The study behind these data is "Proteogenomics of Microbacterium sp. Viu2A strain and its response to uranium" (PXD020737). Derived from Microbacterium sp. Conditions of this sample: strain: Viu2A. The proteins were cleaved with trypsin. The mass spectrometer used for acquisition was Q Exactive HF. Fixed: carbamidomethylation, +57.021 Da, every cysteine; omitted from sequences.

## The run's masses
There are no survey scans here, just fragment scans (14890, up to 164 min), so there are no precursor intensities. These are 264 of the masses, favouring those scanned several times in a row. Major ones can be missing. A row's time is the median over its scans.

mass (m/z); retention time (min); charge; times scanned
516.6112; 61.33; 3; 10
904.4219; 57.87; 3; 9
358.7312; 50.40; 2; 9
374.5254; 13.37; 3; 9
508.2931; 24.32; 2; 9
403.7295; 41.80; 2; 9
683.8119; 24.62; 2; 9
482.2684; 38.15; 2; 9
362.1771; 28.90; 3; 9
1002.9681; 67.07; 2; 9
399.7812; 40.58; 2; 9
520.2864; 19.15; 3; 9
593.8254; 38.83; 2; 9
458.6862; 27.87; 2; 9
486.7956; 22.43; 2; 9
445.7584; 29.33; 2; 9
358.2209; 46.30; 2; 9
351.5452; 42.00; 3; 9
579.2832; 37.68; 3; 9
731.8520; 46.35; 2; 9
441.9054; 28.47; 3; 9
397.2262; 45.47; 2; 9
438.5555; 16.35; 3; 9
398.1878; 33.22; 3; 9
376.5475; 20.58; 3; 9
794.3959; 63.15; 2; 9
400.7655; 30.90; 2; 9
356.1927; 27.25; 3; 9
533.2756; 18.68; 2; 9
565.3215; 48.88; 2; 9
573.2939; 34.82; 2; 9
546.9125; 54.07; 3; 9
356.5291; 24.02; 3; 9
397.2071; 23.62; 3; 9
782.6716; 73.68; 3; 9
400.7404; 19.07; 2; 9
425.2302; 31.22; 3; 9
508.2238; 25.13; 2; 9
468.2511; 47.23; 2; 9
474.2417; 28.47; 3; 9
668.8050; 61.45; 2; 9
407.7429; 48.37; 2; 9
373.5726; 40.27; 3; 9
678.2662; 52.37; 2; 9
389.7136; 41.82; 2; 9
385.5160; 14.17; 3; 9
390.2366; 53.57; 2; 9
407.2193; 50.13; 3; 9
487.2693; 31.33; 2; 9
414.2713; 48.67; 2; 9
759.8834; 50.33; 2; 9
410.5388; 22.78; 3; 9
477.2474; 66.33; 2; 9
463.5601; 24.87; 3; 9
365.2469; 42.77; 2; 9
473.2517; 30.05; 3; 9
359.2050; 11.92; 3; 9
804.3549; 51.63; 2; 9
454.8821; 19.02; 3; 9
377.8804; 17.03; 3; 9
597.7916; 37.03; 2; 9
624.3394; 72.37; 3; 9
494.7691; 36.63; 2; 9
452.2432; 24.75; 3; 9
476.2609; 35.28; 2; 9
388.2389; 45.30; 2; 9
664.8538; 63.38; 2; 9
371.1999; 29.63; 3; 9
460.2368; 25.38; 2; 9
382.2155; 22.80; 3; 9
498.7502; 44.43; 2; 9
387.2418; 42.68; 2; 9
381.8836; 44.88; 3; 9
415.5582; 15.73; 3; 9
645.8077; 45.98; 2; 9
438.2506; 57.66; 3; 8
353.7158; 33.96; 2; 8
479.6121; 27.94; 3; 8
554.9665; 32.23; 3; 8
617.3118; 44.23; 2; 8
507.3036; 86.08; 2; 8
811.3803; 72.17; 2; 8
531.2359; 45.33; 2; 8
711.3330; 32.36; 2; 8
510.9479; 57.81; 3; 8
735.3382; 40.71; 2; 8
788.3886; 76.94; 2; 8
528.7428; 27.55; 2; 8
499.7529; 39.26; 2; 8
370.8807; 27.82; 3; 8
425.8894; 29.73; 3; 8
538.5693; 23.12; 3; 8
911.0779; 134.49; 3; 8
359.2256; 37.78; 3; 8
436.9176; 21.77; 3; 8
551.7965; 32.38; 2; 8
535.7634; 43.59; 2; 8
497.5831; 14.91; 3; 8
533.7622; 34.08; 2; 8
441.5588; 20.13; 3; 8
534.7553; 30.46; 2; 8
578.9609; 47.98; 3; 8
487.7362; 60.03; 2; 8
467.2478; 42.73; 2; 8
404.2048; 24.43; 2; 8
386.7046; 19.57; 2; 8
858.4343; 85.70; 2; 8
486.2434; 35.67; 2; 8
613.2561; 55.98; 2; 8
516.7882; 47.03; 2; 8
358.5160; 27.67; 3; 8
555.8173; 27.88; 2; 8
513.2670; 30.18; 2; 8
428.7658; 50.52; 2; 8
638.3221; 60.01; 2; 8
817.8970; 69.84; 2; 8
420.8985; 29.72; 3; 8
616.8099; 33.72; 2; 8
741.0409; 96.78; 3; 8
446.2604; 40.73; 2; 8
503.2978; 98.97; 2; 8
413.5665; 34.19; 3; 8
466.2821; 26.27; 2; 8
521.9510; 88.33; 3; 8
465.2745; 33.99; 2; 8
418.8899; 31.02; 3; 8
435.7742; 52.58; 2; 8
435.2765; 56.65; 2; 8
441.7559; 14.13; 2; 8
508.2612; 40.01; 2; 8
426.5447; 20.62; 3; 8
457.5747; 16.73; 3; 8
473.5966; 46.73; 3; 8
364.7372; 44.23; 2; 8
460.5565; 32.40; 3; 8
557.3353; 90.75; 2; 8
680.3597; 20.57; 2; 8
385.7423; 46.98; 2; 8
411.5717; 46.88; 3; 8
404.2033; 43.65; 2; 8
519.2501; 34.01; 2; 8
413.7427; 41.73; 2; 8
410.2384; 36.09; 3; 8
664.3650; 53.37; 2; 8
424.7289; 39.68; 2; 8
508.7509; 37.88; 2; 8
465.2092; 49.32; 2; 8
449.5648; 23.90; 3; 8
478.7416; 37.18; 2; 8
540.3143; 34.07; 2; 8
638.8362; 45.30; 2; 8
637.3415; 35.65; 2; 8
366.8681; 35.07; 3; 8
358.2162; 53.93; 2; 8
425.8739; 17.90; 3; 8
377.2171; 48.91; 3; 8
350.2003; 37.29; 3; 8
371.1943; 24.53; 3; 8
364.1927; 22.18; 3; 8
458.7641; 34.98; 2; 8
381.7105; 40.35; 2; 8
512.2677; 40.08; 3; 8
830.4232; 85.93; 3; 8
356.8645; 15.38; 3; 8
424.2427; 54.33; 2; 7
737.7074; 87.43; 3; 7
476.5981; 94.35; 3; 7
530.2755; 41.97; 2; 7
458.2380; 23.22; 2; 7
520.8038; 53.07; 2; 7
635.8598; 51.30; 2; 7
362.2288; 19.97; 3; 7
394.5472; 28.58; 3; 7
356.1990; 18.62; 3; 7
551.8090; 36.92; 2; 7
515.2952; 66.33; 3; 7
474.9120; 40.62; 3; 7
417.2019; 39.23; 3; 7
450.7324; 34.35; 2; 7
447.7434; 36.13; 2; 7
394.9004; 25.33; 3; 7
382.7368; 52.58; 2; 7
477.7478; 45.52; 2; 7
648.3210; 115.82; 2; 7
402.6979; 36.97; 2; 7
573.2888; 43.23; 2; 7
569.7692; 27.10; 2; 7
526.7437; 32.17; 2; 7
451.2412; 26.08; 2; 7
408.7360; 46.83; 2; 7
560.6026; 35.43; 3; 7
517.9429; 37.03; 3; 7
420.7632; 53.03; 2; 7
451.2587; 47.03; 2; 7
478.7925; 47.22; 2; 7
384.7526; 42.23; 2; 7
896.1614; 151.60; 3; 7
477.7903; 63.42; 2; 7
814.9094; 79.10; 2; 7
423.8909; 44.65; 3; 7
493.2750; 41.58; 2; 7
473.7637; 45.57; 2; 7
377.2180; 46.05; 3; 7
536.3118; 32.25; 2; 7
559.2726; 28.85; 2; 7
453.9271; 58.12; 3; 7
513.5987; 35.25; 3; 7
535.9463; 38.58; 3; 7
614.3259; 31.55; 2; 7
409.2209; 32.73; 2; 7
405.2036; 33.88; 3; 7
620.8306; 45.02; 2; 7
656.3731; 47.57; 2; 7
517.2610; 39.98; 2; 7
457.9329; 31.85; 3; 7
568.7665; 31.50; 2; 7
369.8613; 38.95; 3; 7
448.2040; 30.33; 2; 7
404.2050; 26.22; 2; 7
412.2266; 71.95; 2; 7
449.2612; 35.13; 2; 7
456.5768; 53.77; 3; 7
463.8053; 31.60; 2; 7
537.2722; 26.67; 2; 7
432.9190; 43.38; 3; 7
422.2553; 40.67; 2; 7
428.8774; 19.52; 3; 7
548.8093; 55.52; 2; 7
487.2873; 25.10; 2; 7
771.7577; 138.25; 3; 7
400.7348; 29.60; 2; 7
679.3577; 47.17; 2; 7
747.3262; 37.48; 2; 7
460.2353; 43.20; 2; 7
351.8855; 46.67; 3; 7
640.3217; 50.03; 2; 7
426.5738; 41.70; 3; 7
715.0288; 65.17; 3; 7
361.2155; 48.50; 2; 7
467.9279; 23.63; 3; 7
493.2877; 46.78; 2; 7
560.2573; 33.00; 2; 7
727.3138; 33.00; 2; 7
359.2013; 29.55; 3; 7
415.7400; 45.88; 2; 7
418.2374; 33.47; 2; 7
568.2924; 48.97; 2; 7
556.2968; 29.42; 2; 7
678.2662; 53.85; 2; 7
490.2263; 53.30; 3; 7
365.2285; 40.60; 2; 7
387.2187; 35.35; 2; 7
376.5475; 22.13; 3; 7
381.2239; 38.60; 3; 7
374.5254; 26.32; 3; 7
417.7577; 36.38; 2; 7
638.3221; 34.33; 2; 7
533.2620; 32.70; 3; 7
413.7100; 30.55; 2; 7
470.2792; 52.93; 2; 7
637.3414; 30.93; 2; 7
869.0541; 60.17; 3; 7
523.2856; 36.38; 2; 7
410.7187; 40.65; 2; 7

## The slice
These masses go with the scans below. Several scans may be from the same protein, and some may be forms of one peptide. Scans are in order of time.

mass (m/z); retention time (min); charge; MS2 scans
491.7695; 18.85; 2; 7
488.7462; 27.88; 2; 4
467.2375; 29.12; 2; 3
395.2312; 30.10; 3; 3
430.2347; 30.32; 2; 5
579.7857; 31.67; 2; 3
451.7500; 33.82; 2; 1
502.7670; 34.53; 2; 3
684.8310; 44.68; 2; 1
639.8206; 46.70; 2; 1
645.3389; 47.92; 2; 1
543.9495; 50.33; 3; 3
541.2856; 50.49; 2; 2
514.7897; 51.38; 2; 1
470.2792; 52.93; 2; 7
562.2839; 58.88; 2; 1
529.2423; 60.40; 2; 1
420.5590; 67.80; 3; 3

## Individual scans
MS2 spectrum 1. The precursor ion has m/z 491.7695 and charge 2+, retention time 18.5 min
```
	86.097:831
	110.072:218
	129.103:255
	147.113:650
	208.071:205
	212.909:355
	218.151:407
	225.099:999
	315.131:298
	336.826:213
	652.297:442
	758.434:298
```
Assigned peaks: y1 +K (147.113) | y2 +A (218.151) | y7 (758.434) | b2 +SH (225.099) | b6 (652.297) | y1-H2O (129.103) | internal-DAQ (315.131) | Imm-L/I (86.097) | Imm-H (110.072)
Best candidate: SHDAQIIAK (high)
Protein: Isocitrate dehydrogenase [NADP] (MLI01_13220, A0A4Y4B897, Microbacterium maritypicum)

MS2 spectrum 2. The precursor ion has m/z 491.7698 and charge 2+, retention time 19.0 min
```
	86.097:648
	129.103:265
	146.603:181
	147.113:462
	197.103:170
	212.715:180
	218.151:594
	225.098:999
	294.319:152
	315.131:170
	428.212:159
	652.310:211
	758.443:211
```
The same precursor as scan 1. Shared peaks include that scan's b2, b6, y1, y2 and y7.
Assigned peaks: y1 +K (147.113) | y2 +A (218.151) | y7 (758.443) | b2 +SH (225.098) | b6 (652.310) | y1-H2O (129.103) | a2 (197.103) | internal-DAQ (315.131) | internal-DAQI (428.212) | Imm-L/I (86.097)
Best candidate: SHDAQIIAK (high)
Protein: Isocitrate dehydrogenase [NADP] (MLI01_13220, A0A4Y4B897, Microbacterium maritypicum)

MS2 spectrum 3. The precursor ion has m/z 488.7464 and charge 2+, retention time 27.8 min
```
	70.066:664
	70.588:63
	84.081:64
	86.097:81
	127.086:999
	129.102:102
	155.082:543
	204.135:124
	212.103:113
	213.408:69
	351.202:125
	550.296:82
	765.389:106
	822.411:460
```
Assigned peaks: y2 +GK (204.135) | y3 +F (351.202) | y6 +AGA (550.296) | y9 +GGT (765.389) | y10 +G (822.411) | b2 +GP (155.082) | b3 +G (212.103) | y1-H2O (129.102) | a2 (127.086) | Imm-P (70.066) | Imm-K-NH3 (84.081)
Best candidate: GPGGGTAGAFGK (fairly high)
Protein: Translation initiation factor IF-2 (infB, A0AAD4A005, Microbacterium maritypicum)

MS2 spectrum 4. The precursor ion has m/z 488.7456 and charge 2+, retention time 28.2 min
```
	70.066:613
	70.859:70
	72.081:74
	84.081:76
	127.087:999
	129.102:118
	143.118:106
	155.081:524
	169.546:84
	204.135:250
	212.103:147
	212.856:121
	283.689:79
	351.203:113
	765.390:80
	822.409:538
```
Same precursor as scan 3 and at about the same time. Recurring here: scan 3's b2, b3, y2, y3, y9 and y10.
Assigned peaks: y2 +GK (204.135) | y3 +F (351.203) | y9 (765.390) | y10 +G (822.409) | b2 +GP (155.081) | b3 +G (212.103) | y1-H2O (129.102) | a2 (127.087) | Imm-P (70.066) | Imm-K-NH3 (84.081)
Best candidate: GPGGGTAGAFGK (fairly high)
Protein: Translation initiation factor IF-2 (infB, A0AAD4A005, Microbacterium maritypicum)

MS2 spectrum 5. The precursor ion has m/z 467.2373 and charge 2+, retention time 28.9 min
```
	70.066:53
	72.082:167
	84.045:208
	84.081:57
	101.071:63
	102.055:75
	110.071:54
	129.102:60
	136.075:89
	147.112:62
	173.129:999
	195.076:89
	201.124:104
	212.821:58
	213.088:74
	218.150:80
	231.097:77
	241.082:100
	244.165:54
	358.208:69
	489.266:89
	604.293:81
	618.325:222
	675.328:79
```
Assigned peaks: y1 +K (147.112) | y2 +P (244.165) | y3 +N (358.208) | y5 +PY (618.325) | b2 +TV (201.124) | y1-H2O (129.102) | a2 (173.129) | internal-DP (213.088) | Imm-P (70.066) | Imm-V (72.082) | Imm-K-NH3 (84.081) | Imm-Y (136.075)
Best candidate: TVDPYNPK (high)
Protein: RNA methyltransferase (MLI01_11450, A0A4Y4B782, Microbacterium maritypicum)

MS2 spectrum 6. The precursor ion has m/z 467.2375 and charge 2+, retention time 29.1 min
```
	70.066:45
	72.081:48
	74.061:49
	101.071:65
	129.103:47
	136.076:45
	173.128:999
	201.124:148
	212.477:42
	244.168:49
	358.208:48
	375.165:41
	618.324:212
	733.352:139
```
Same precursor as scan 5 and at about the same time. The peaks in common include that scan's b2, y2, y3 and y5.
Assigned peaks: y2 +PK (244.168) | y3 +N (358.208) | y5 +PY (618.324) | y6 +D (733.352) | b2 +TV (201.124) | y1-H2O (129.103) | a1 (74.061) | a2 (173.128) | internal-PYN (375.165) | Imm-P (70.066) | Imm-V (72.081) | Imm-Y (136.076)
Best candidate: TVDPYNPK (high)
Protein: RNA methyltransferase (MLI01_11450, A0A4Y4B782, Microbacterium maritypicum)

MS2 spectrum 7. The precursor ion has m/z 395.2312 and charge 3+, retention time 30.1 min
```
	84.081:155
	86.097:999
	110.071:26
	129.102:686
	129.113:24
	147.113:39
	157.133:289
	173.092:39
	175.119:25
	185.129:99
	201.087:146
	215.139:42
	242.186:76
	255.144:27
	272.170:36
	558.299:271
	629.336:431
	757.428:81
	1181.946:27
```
Assigned peaks: y1 +R (175.119) | y2 +P (272.170) | y6 (558.299) | y7 +A (629.336) | y8 +K (757.428) | b2 +LA (185.129) | y2-NH3 (255.144) | a2 (157.133) | internal-TA (173.092) | internal-AE (201.087) | internal-LK (242.186) | Imm-K-NH3 (84.081) | Imm-L/I (86.097) | Imm-R (129.113)
Best candidate: LAELKAGGTAPR (high)
Protein: PspA/IM30 family protein (F6W70_06225, A0AAD3X4A0, Microbacterium maritypicum)

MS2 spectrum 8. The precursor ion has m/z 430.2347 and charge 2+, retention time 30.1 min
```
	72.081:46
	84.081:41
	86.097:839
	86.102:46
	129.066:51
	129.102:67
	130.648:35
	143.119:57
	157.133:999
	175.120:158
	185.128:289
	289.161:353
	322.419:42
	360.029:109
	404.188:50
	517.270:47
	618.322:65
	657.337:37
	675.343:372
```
Assigned peaks: y1 +R (175.120) | y2 +N (289.161) | y3 +D (404.188) | y4 +I (517.270) | y5 +T (618.322) | y6 +G (675.343) | b2 +AL (185.128) | y6-H2O (657.337) | a2 (157.133) | Imm-L/I (86.097)
Best candidate: ALGTIDNR (high)
Protein: Isocitrate dehydrogenase [NADP] (MLI01_13220, A0A4Y4B897, Microbacterium maritypicum)

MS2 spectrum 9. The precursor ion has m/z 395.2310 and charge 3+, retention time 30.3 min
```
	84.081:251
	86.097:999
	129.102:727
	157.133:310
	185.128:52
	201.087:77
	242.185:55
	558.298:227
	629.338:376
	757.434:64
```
Same precursor as scan 7 and at about the same time. Recurring here: scan 7's b2, y6, y7 and y8.
Assigned peaks: y6 (558.298) | y7 +A (629.338) | y8 +K (757.434) | b2 +LA (185.128) | a2 (157.133) | internal-AE (201.087) | internal-LK (242.185) | Imm-K-NH3 (84.081) | Imm-L/I (86.097)
Best candidate: LAELKAGGTAPR (fairly high)
Protein: PspA/IM30 family protein (F6W70_06225, A0AAD3X4A0, Microbacterium maritypicum)

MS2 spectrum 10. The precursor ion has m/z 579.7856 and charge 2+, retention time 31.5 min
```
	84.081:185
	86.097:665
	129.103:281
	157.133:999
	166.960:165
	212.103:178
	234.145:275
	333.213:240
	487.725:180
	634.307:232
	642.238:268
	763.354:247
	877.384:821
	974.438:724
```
Assigned peaks: y2 +SK (234.145) | y3 +V (333.213) | y6 +DAD (634.307) | y7 +E (763.354) | y8 +N (877.384) | y9 +P (974.438) | y9++ (487.725) | y1-H2O (129.103) | a2 (157.133) | internal-PN (212.103) | internal-PNEDAD (642.238) | Imm-K-NH3 (84.081) | Imm-L/I (86.097)
Best candidate: ALPNEDADVSK (high)
Protein: Dihydrolipoyl dehydrogenase (lpdA, A0ACD4B9U1, Microbacterium maritypicum)

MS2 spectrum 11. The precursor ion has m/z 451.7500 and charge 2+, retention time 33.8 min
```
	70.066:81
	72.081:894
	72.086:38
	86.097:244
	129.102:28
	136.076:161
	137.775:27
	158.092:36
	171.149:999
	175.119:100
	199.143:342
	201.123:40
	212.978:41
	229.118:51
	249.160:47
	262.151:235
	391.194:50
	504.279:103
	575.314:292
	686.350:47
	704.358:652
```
Assigned peaks: y1 +R (175.119) | y2 +S (262.151) | y3 +E (391.194) | y4 +L (504.279) | y5 +A (575.314) | y6 +E (704.358) | b2 +VV (199.143) | y1-NH3 (158.092) | y6-H2O (686.350) | a2 (171.149) | internal-VE-CO (201.123) | internal-VE (229.118) | Imm-V (72.081) | Imm-L/I (86.097)
Best candidate: VVEALESR (high)
Protein: Rhodanese-like domain-containing protein (NMQ05_03655, A0ACD4B827, Microbacterium maritypicum)

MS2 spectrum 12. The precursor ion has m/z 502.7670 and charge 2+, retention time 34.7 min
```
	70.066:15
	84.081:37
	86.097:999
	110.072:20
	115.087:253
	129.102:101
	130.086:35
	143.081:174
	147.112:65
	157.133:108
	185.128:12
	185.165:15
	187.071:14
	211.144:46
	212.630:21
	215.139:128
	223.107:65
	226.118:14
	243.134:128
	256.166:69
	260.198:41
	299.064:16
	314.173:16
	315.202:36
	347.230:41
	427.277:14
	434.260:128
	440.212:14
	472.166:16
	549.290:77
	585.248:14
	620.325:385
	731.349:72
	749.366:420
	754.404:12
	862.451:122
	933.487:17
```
Assigned peaks: y1 +K (147.112) | y2 +L (260.198) | y3 +S (347.230) | y4 +S (434.260) | y5 +D (549.290) | y6 +A (620.325) | y7 +E (749.366) | y8 +I (862.451) | y9 +A (933.487) | b2 +AA (143.081) | b3 +I (256.166) | y1-H2O (129.102) | y1-NH3 (130.086) | y7-H2O (731.349) | a2 (115.087) | internal-AI-CO (157.133) | internal-AI (185.128) | internal-AD (187.071) | internal-IE-CO (215.139) | internal-IE (243.134) | internal-AIE (314.173) | Imm-K-NH3 (84.081) | Imm-L/I (86.097)
Best candidate: AAIEADSSLK (high)
Protein: Translation initiation factor IF-2 (infB, A0AAD4A005, Microbacterium maritypicum)

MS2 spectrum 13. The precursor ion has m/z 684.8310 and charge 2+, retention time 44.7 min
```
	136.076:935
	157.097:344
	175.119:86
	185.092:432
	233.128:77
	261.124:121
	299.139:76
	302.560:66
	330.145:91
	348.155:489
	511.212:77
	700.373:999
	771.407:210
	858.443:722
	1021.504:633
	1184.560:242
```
Assigned peaks: y1 +R (175.119) | y7 (700.373) | y8 +A (771.407) | y9 +S (858.443) | y10 +Y (1021.504) | y11 +Y (1184.560) | b2 +SP (185.092) | b3 +Y (348.155) | b4 +Y (511.212) | b3-H2O (330.145) | a2 (157.097) | internal-PY-CO (233.128) | internal-PY (261.124) | Imm-Y (136.076)
Best candidate: SPYYSAPVGNGTR (high)
Protein: Uncharacterized protein (PWF71_04930, A0AAJ5VD53, Microbacterium maritypicum)

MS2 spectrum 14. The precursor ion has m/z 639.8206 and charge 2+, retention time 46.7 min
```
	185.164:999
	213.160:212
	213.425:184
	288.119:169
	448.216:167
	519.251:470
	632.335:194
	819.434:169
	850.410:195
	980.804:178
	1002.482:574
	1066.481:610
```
Assigned peaks: y4 (448.216) | y5 +A (519.251) | y6 +I (632.335) | y8 +AM[+15.9949] (850.410) | y10 +TD (1066.481) | b2 +VL (213.160) | y10-CH4SO (1002.482) | a2 (185.164) | internal-TDA (288.119)
Best candidate: VLTDAM[+15.9949]IASGER (fairly high)
Protein: Thymidine phosphorylase (NMQ05_06255, A0ACD4B9M8, Microbacterium maritypicum)

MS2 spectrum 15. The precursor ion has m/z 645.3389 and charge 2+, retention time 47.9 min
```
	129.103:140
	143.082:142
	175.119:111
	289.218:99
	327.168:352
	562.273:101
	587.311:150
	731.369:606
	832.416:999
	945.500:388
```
Assigned peaks: y1 +R (175.119) | y5 (587.311) | y7 +GS (731.369) | y8 +T (832.416) | y9 +L (945.500) | b2 +AA (143.082) | b4-H2O (327.168)
Best candidate: AATTLTGSPDLSR (high)
Protein: Glycosyltransferase 2-like domain-containing protein (MLI01_16540, A0A4Y4B7K1, Microbacterium maritypicum)

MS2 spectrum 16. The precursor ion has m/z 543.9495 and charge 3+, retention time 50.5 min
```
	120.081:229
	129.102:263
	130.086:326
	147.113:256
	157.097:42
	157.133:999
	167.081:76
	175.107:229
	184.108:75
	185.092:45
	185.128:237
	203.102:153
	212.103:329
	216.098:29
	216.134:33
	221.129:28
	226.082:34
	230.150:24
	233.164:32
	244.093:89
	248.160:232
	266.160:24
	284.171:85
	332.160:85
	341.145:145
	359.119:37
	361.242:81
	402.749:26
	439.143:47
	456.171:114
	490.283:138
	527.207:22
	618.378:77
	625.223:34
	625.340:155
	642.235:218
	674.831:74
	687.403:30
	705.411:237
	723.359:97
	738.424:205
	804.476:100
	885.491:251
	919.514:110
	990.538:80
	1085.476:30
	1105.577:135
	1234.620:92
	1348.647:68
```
Relative to scan 10, the neutral mass is about 471.27 Da heavier. Moved by the same mass: that scan's y2 to 705.411 (y6 here), y3 to 804.476 (y7 here), y6 to 1105.577 (y10 here), y7 to 1234.620 (y11 here), y8 to 1348.647 (y12 here).
Assigned peaks: y1 +K (147.113) | y2 +T (248.160) | y3 +I (361.242) | y4 +E (490.283) | y5 +K (618.378) | y6 +S (705.411) | y7 +V (804.476) | y7++ (402.749) | y8 +D (919.514) | y9 +A (990.538) | y10 +D (1105.577) | y11 +E (1234.620) | y12 +N (1348.647) | y12++ (674.831) | y13++ +P (723.359) | b2 +AL (185.128) | y1-H2O (129.102) | y1-NH3 (130.086) | y2-H2O (230.150) | y6-H2O (687.403) | a2 (157.133) | internal-PN-CO (184.108) | internal-PN (212.103) | internal-NE-CO (216.098) | internal-SK (216.134) | internal-NE-H2O (226.082) | internal-NE (244.093) | internal-PNE (341.145) | internal-NED (359.119) | internal-PNED (456.171) | internal-PNEDA (527.207) | internal-PNEDAD (642.235)
Best candidate: ALPNEDADVSKEITK (high)
Protein: Dihydrolipoyl dehydrogenase (lpdA, A0ACD4B9U1, Microbacterium maritypicum)

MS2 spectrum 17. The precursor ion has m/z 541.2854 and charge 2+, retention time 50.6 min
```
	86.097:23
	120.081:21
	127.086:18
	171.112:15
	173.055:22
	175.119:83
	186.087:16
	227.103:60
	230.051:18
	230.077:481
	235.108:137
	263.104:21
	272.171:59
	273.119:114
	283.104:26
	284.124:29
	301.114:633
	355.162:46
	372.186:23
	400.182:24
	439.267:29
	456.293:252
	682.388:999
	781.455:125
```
Assigned peaks: y1 +R (175.119) | y4 +PAL (456.293) | y6 +PE (682.388) | y7 +V (781.455) | b2 +DG (173.055) | b3 +G (230.077) | b4 +A (301.114) | b5 +V (400.182) | y4-NH3 (439.267) | b4-H2O (283.104) | a4 (273.119) | a5 (372.186) | internal-AV (171.112) | internal-GGA (186.087) | internal-PE (227.103) | Imm-L/I (86.097)
Best candidate: DGGAVPEPALR (high)
Protein: Thymidine phosphorylase (NMQ05_06255, A0ACD4B9M8, Microbacterium maritypicum)

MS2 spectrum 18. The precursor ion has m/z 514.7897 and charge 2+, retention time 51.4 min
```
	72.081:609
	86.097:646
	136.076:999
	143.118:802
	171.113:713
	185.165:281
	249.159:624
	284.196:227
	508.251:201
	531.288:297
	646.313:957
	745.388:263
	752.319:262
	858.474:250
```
Assigned peaks: y7 (745.388) | y8 +L (858.474) | b2 +AV (171.113) | b3 +L (284.196) | a2 (143.118) | Imm-V (72.081) | Imm-L/I (86.097)
Best candidate: AVLGTDTVPR (low)
Protein: D-lactate dehydrogenase (cytochrome) (MTE01_33560, A0A4Y3QQE7, Microbacterium testaceum), if the peptide is right

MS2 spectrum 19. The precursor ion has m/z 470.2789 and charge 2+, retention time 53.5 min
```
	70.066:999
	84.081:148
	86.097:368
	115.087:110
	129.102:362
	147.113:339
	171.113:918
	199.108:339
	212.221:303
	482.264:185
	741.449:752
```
Assigned peaks: y1 +K (147.113) | y7 (741.449) | b2 +TP (199.108) | y1-H2O (129.102) | a2 (171.113) | internal-PAAEL (482.264) | Imm-P (70.066) | Imm-K-NH3 (84.081) | Imm-L/I (86.097)
Best candidate: TPPAAELIK (fairly high)
Protein: 50S ribosomal protein L11 (rplK, A0ACD4B4N3, Microbacterium maritypicum)

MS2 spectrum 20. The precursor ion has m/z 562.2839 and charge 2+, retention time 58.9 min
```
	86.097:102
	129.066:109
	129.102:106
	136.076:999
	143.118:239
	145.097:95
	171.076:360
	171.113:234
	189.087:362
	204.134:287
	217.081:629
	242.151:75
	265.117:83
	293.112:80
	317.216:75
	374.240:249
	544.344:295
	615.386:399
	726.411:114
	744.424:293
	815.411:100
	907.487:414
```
Assigned peaks: y2 +GK (204.134) | y3 +L (317.216) | y4 +G (374.240) | y6 +GI (544.344) | y7 +A (615.386) | y8 +E (744.424) | y9 +Y (907.487) | b2 +TD (217.081) | y1-H2O (129.102) | y8-H2O (726.411) | a2 (189.087) | internal-AG (129.066) | internal-GI-CO (143.118) | internal-GI (171.113) | internal-AGI (242.151) | internal-YE-CO (265.117) | internal-YE (293.112) | Imm-L/I (86.097) | Imm-Y (136.076)
Best candidate: TDYEAGIGLGK (high)
Protein: Translation initiation factor IF-2 (infB, A0AAD4A005, Microbacterium maritypicum)

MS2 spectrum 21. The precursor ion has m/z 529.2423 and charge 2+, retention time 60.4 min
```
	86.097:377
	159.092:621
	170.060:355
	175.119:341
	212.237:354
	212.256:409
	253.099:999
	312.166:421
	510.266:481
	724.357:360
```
Assigned peaks: y1 +R (175.119) | y4 +AYT (510.266) | y6 +VD (724.357) | Imm-W (159.092)
Best candidate: WM[+15.9949]VDAYTR (fairly high)
Protein: Thymidine phosphorylase (NMQ05_06255, A0ACD4B9M8, Microbacterium maritypicum)

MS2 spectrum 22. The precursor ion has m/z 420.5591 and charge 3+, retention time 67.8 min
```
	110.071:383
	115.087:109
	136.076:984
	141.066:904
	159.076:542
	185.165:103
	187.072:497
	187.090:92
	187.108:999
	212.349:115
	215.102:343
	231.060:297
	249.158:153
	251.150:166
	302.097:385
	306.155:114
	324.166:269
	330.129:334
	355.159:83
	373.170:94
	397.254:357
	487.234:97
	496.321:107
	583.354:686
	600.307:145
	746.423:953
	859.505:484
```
Assigned peaks: y3 +HLK (397.254) | y4 +V (496.321) | y5 +S (583.354) | y6 +Y (746.423) | y7 +L (859.505) | b2 +AD (187.072) | b3 +D (302.097) | a2 (159.076) | internal-SV (187.108) | internal-DV (215.102) | internal-DD (231.060) | internal-HL (251.150) | internal-SVH-H2O (306.155) | internal-SVH (324.166) | internal-DDV (330.129) | Imm-H (110.071) | Imm-Y (136.076)
Best candidate: ADDVLYSVHLK (high)
Protein: Isocitrate dehydrogenase [NADP] (MLI01_13220, A0A4Y4B897, Microbacterium maritypicum)

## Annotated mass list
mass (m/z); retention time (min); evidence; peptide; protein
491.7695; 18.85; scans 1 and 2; SHDAQIIAK; Isocitrate dehydrogenase [NADP] (A0A4Y4B897)
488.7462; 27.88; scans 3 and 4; GPGGGTAGAFGK; infB
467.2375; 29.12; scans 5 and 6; TVDPYNPK; RNA methyltransferase (A0A4Y4B782)
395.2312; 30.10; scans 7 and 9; LAELKAGGTAPR; PspA/IM30 family protein (A0AAD3X4A0)
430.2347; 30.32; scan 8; ALGTIDNR; Isocitrate dehydrogenase [NADP] (A0A4Y4B897)
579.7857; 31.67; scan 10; ALPNEDADVSK; lpdA
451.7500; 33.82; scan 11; VVEALESR; Rhodanese-like domain-containing protein (A0ACD4B827)
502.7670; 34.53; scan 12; AAIEADSSLK; infB
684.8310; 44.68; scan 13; SPYYSAPVGNGTR; Uncharacterized protein (A0AAJ5VD53)
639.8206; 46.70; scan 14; VLTDAM[+15.9949]IASGER; Thymidine phosphorylase (A0ACD4B9M8)
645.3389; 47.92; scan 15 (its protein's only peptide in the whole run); AATTLTGSPDLSR; Glycosyltransferase 2-like domain-containing protein (A0A4Y4B7K1) (rests on one peptide)
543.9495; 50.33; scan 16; ALPNEDADVSKEITK; lpdA
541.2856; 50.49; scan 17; DGGAVPEPALR; Thymidine phosphorylase (A0ACD4B9M8)
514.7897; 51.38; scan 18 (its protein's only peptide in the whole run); AVLGTDTVPR (uncertain); D-lactate dehydrogenase (cytochrome) (A0A4Y3QQE7), if the peptide is right (rests on one peptide)
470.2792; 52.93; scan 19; TPPAAELIK; rplK
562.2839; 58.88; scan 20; TDYEAGIGLGK; infB
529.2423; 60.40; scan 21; WM[+15.9949]VDAYTR; Thymidine phosphorylase (A0ACD4B9M8)
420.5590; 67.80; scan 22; ADDVLYSVHLK; Isocitrate dehydrogenase [NADP] (A0A4Y4B897)

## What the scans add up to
- Scans 1, 2, 8 and 22: 3 peptides of Isocitrate dehydrogenase [NADP] (MLI01_13220, A0A4Y4B897, Microbacterium maritypicum). These scans cover residues 245-255, 491-499 and 648-655 of its 739 residues.
- Scans 3, 4, 12 and 20: 3 peptides of Translation initiation factor IF-2 (infB, A0AAD4A005, Microbacterium maritypicum). These scans cover residues 49-58, 267-278 and 888-898 of its 919 residues.
- Scans 10 and 16: 2 peptides of Dihydrolipoyl dehydrogenase (lpdA, A0ACD4B9U1, Microbacterium maritypicum). These scans cover residues 206-220 of its 465 residues.
- Scans 14, 17 and 21: 3 peptides of Thymidine phosphorylase (NMQ05_06255, A0ACD4B9M8, Microbacterium maritypicum). These scans cover residues 24-42 and 69-80 of its 437 residues.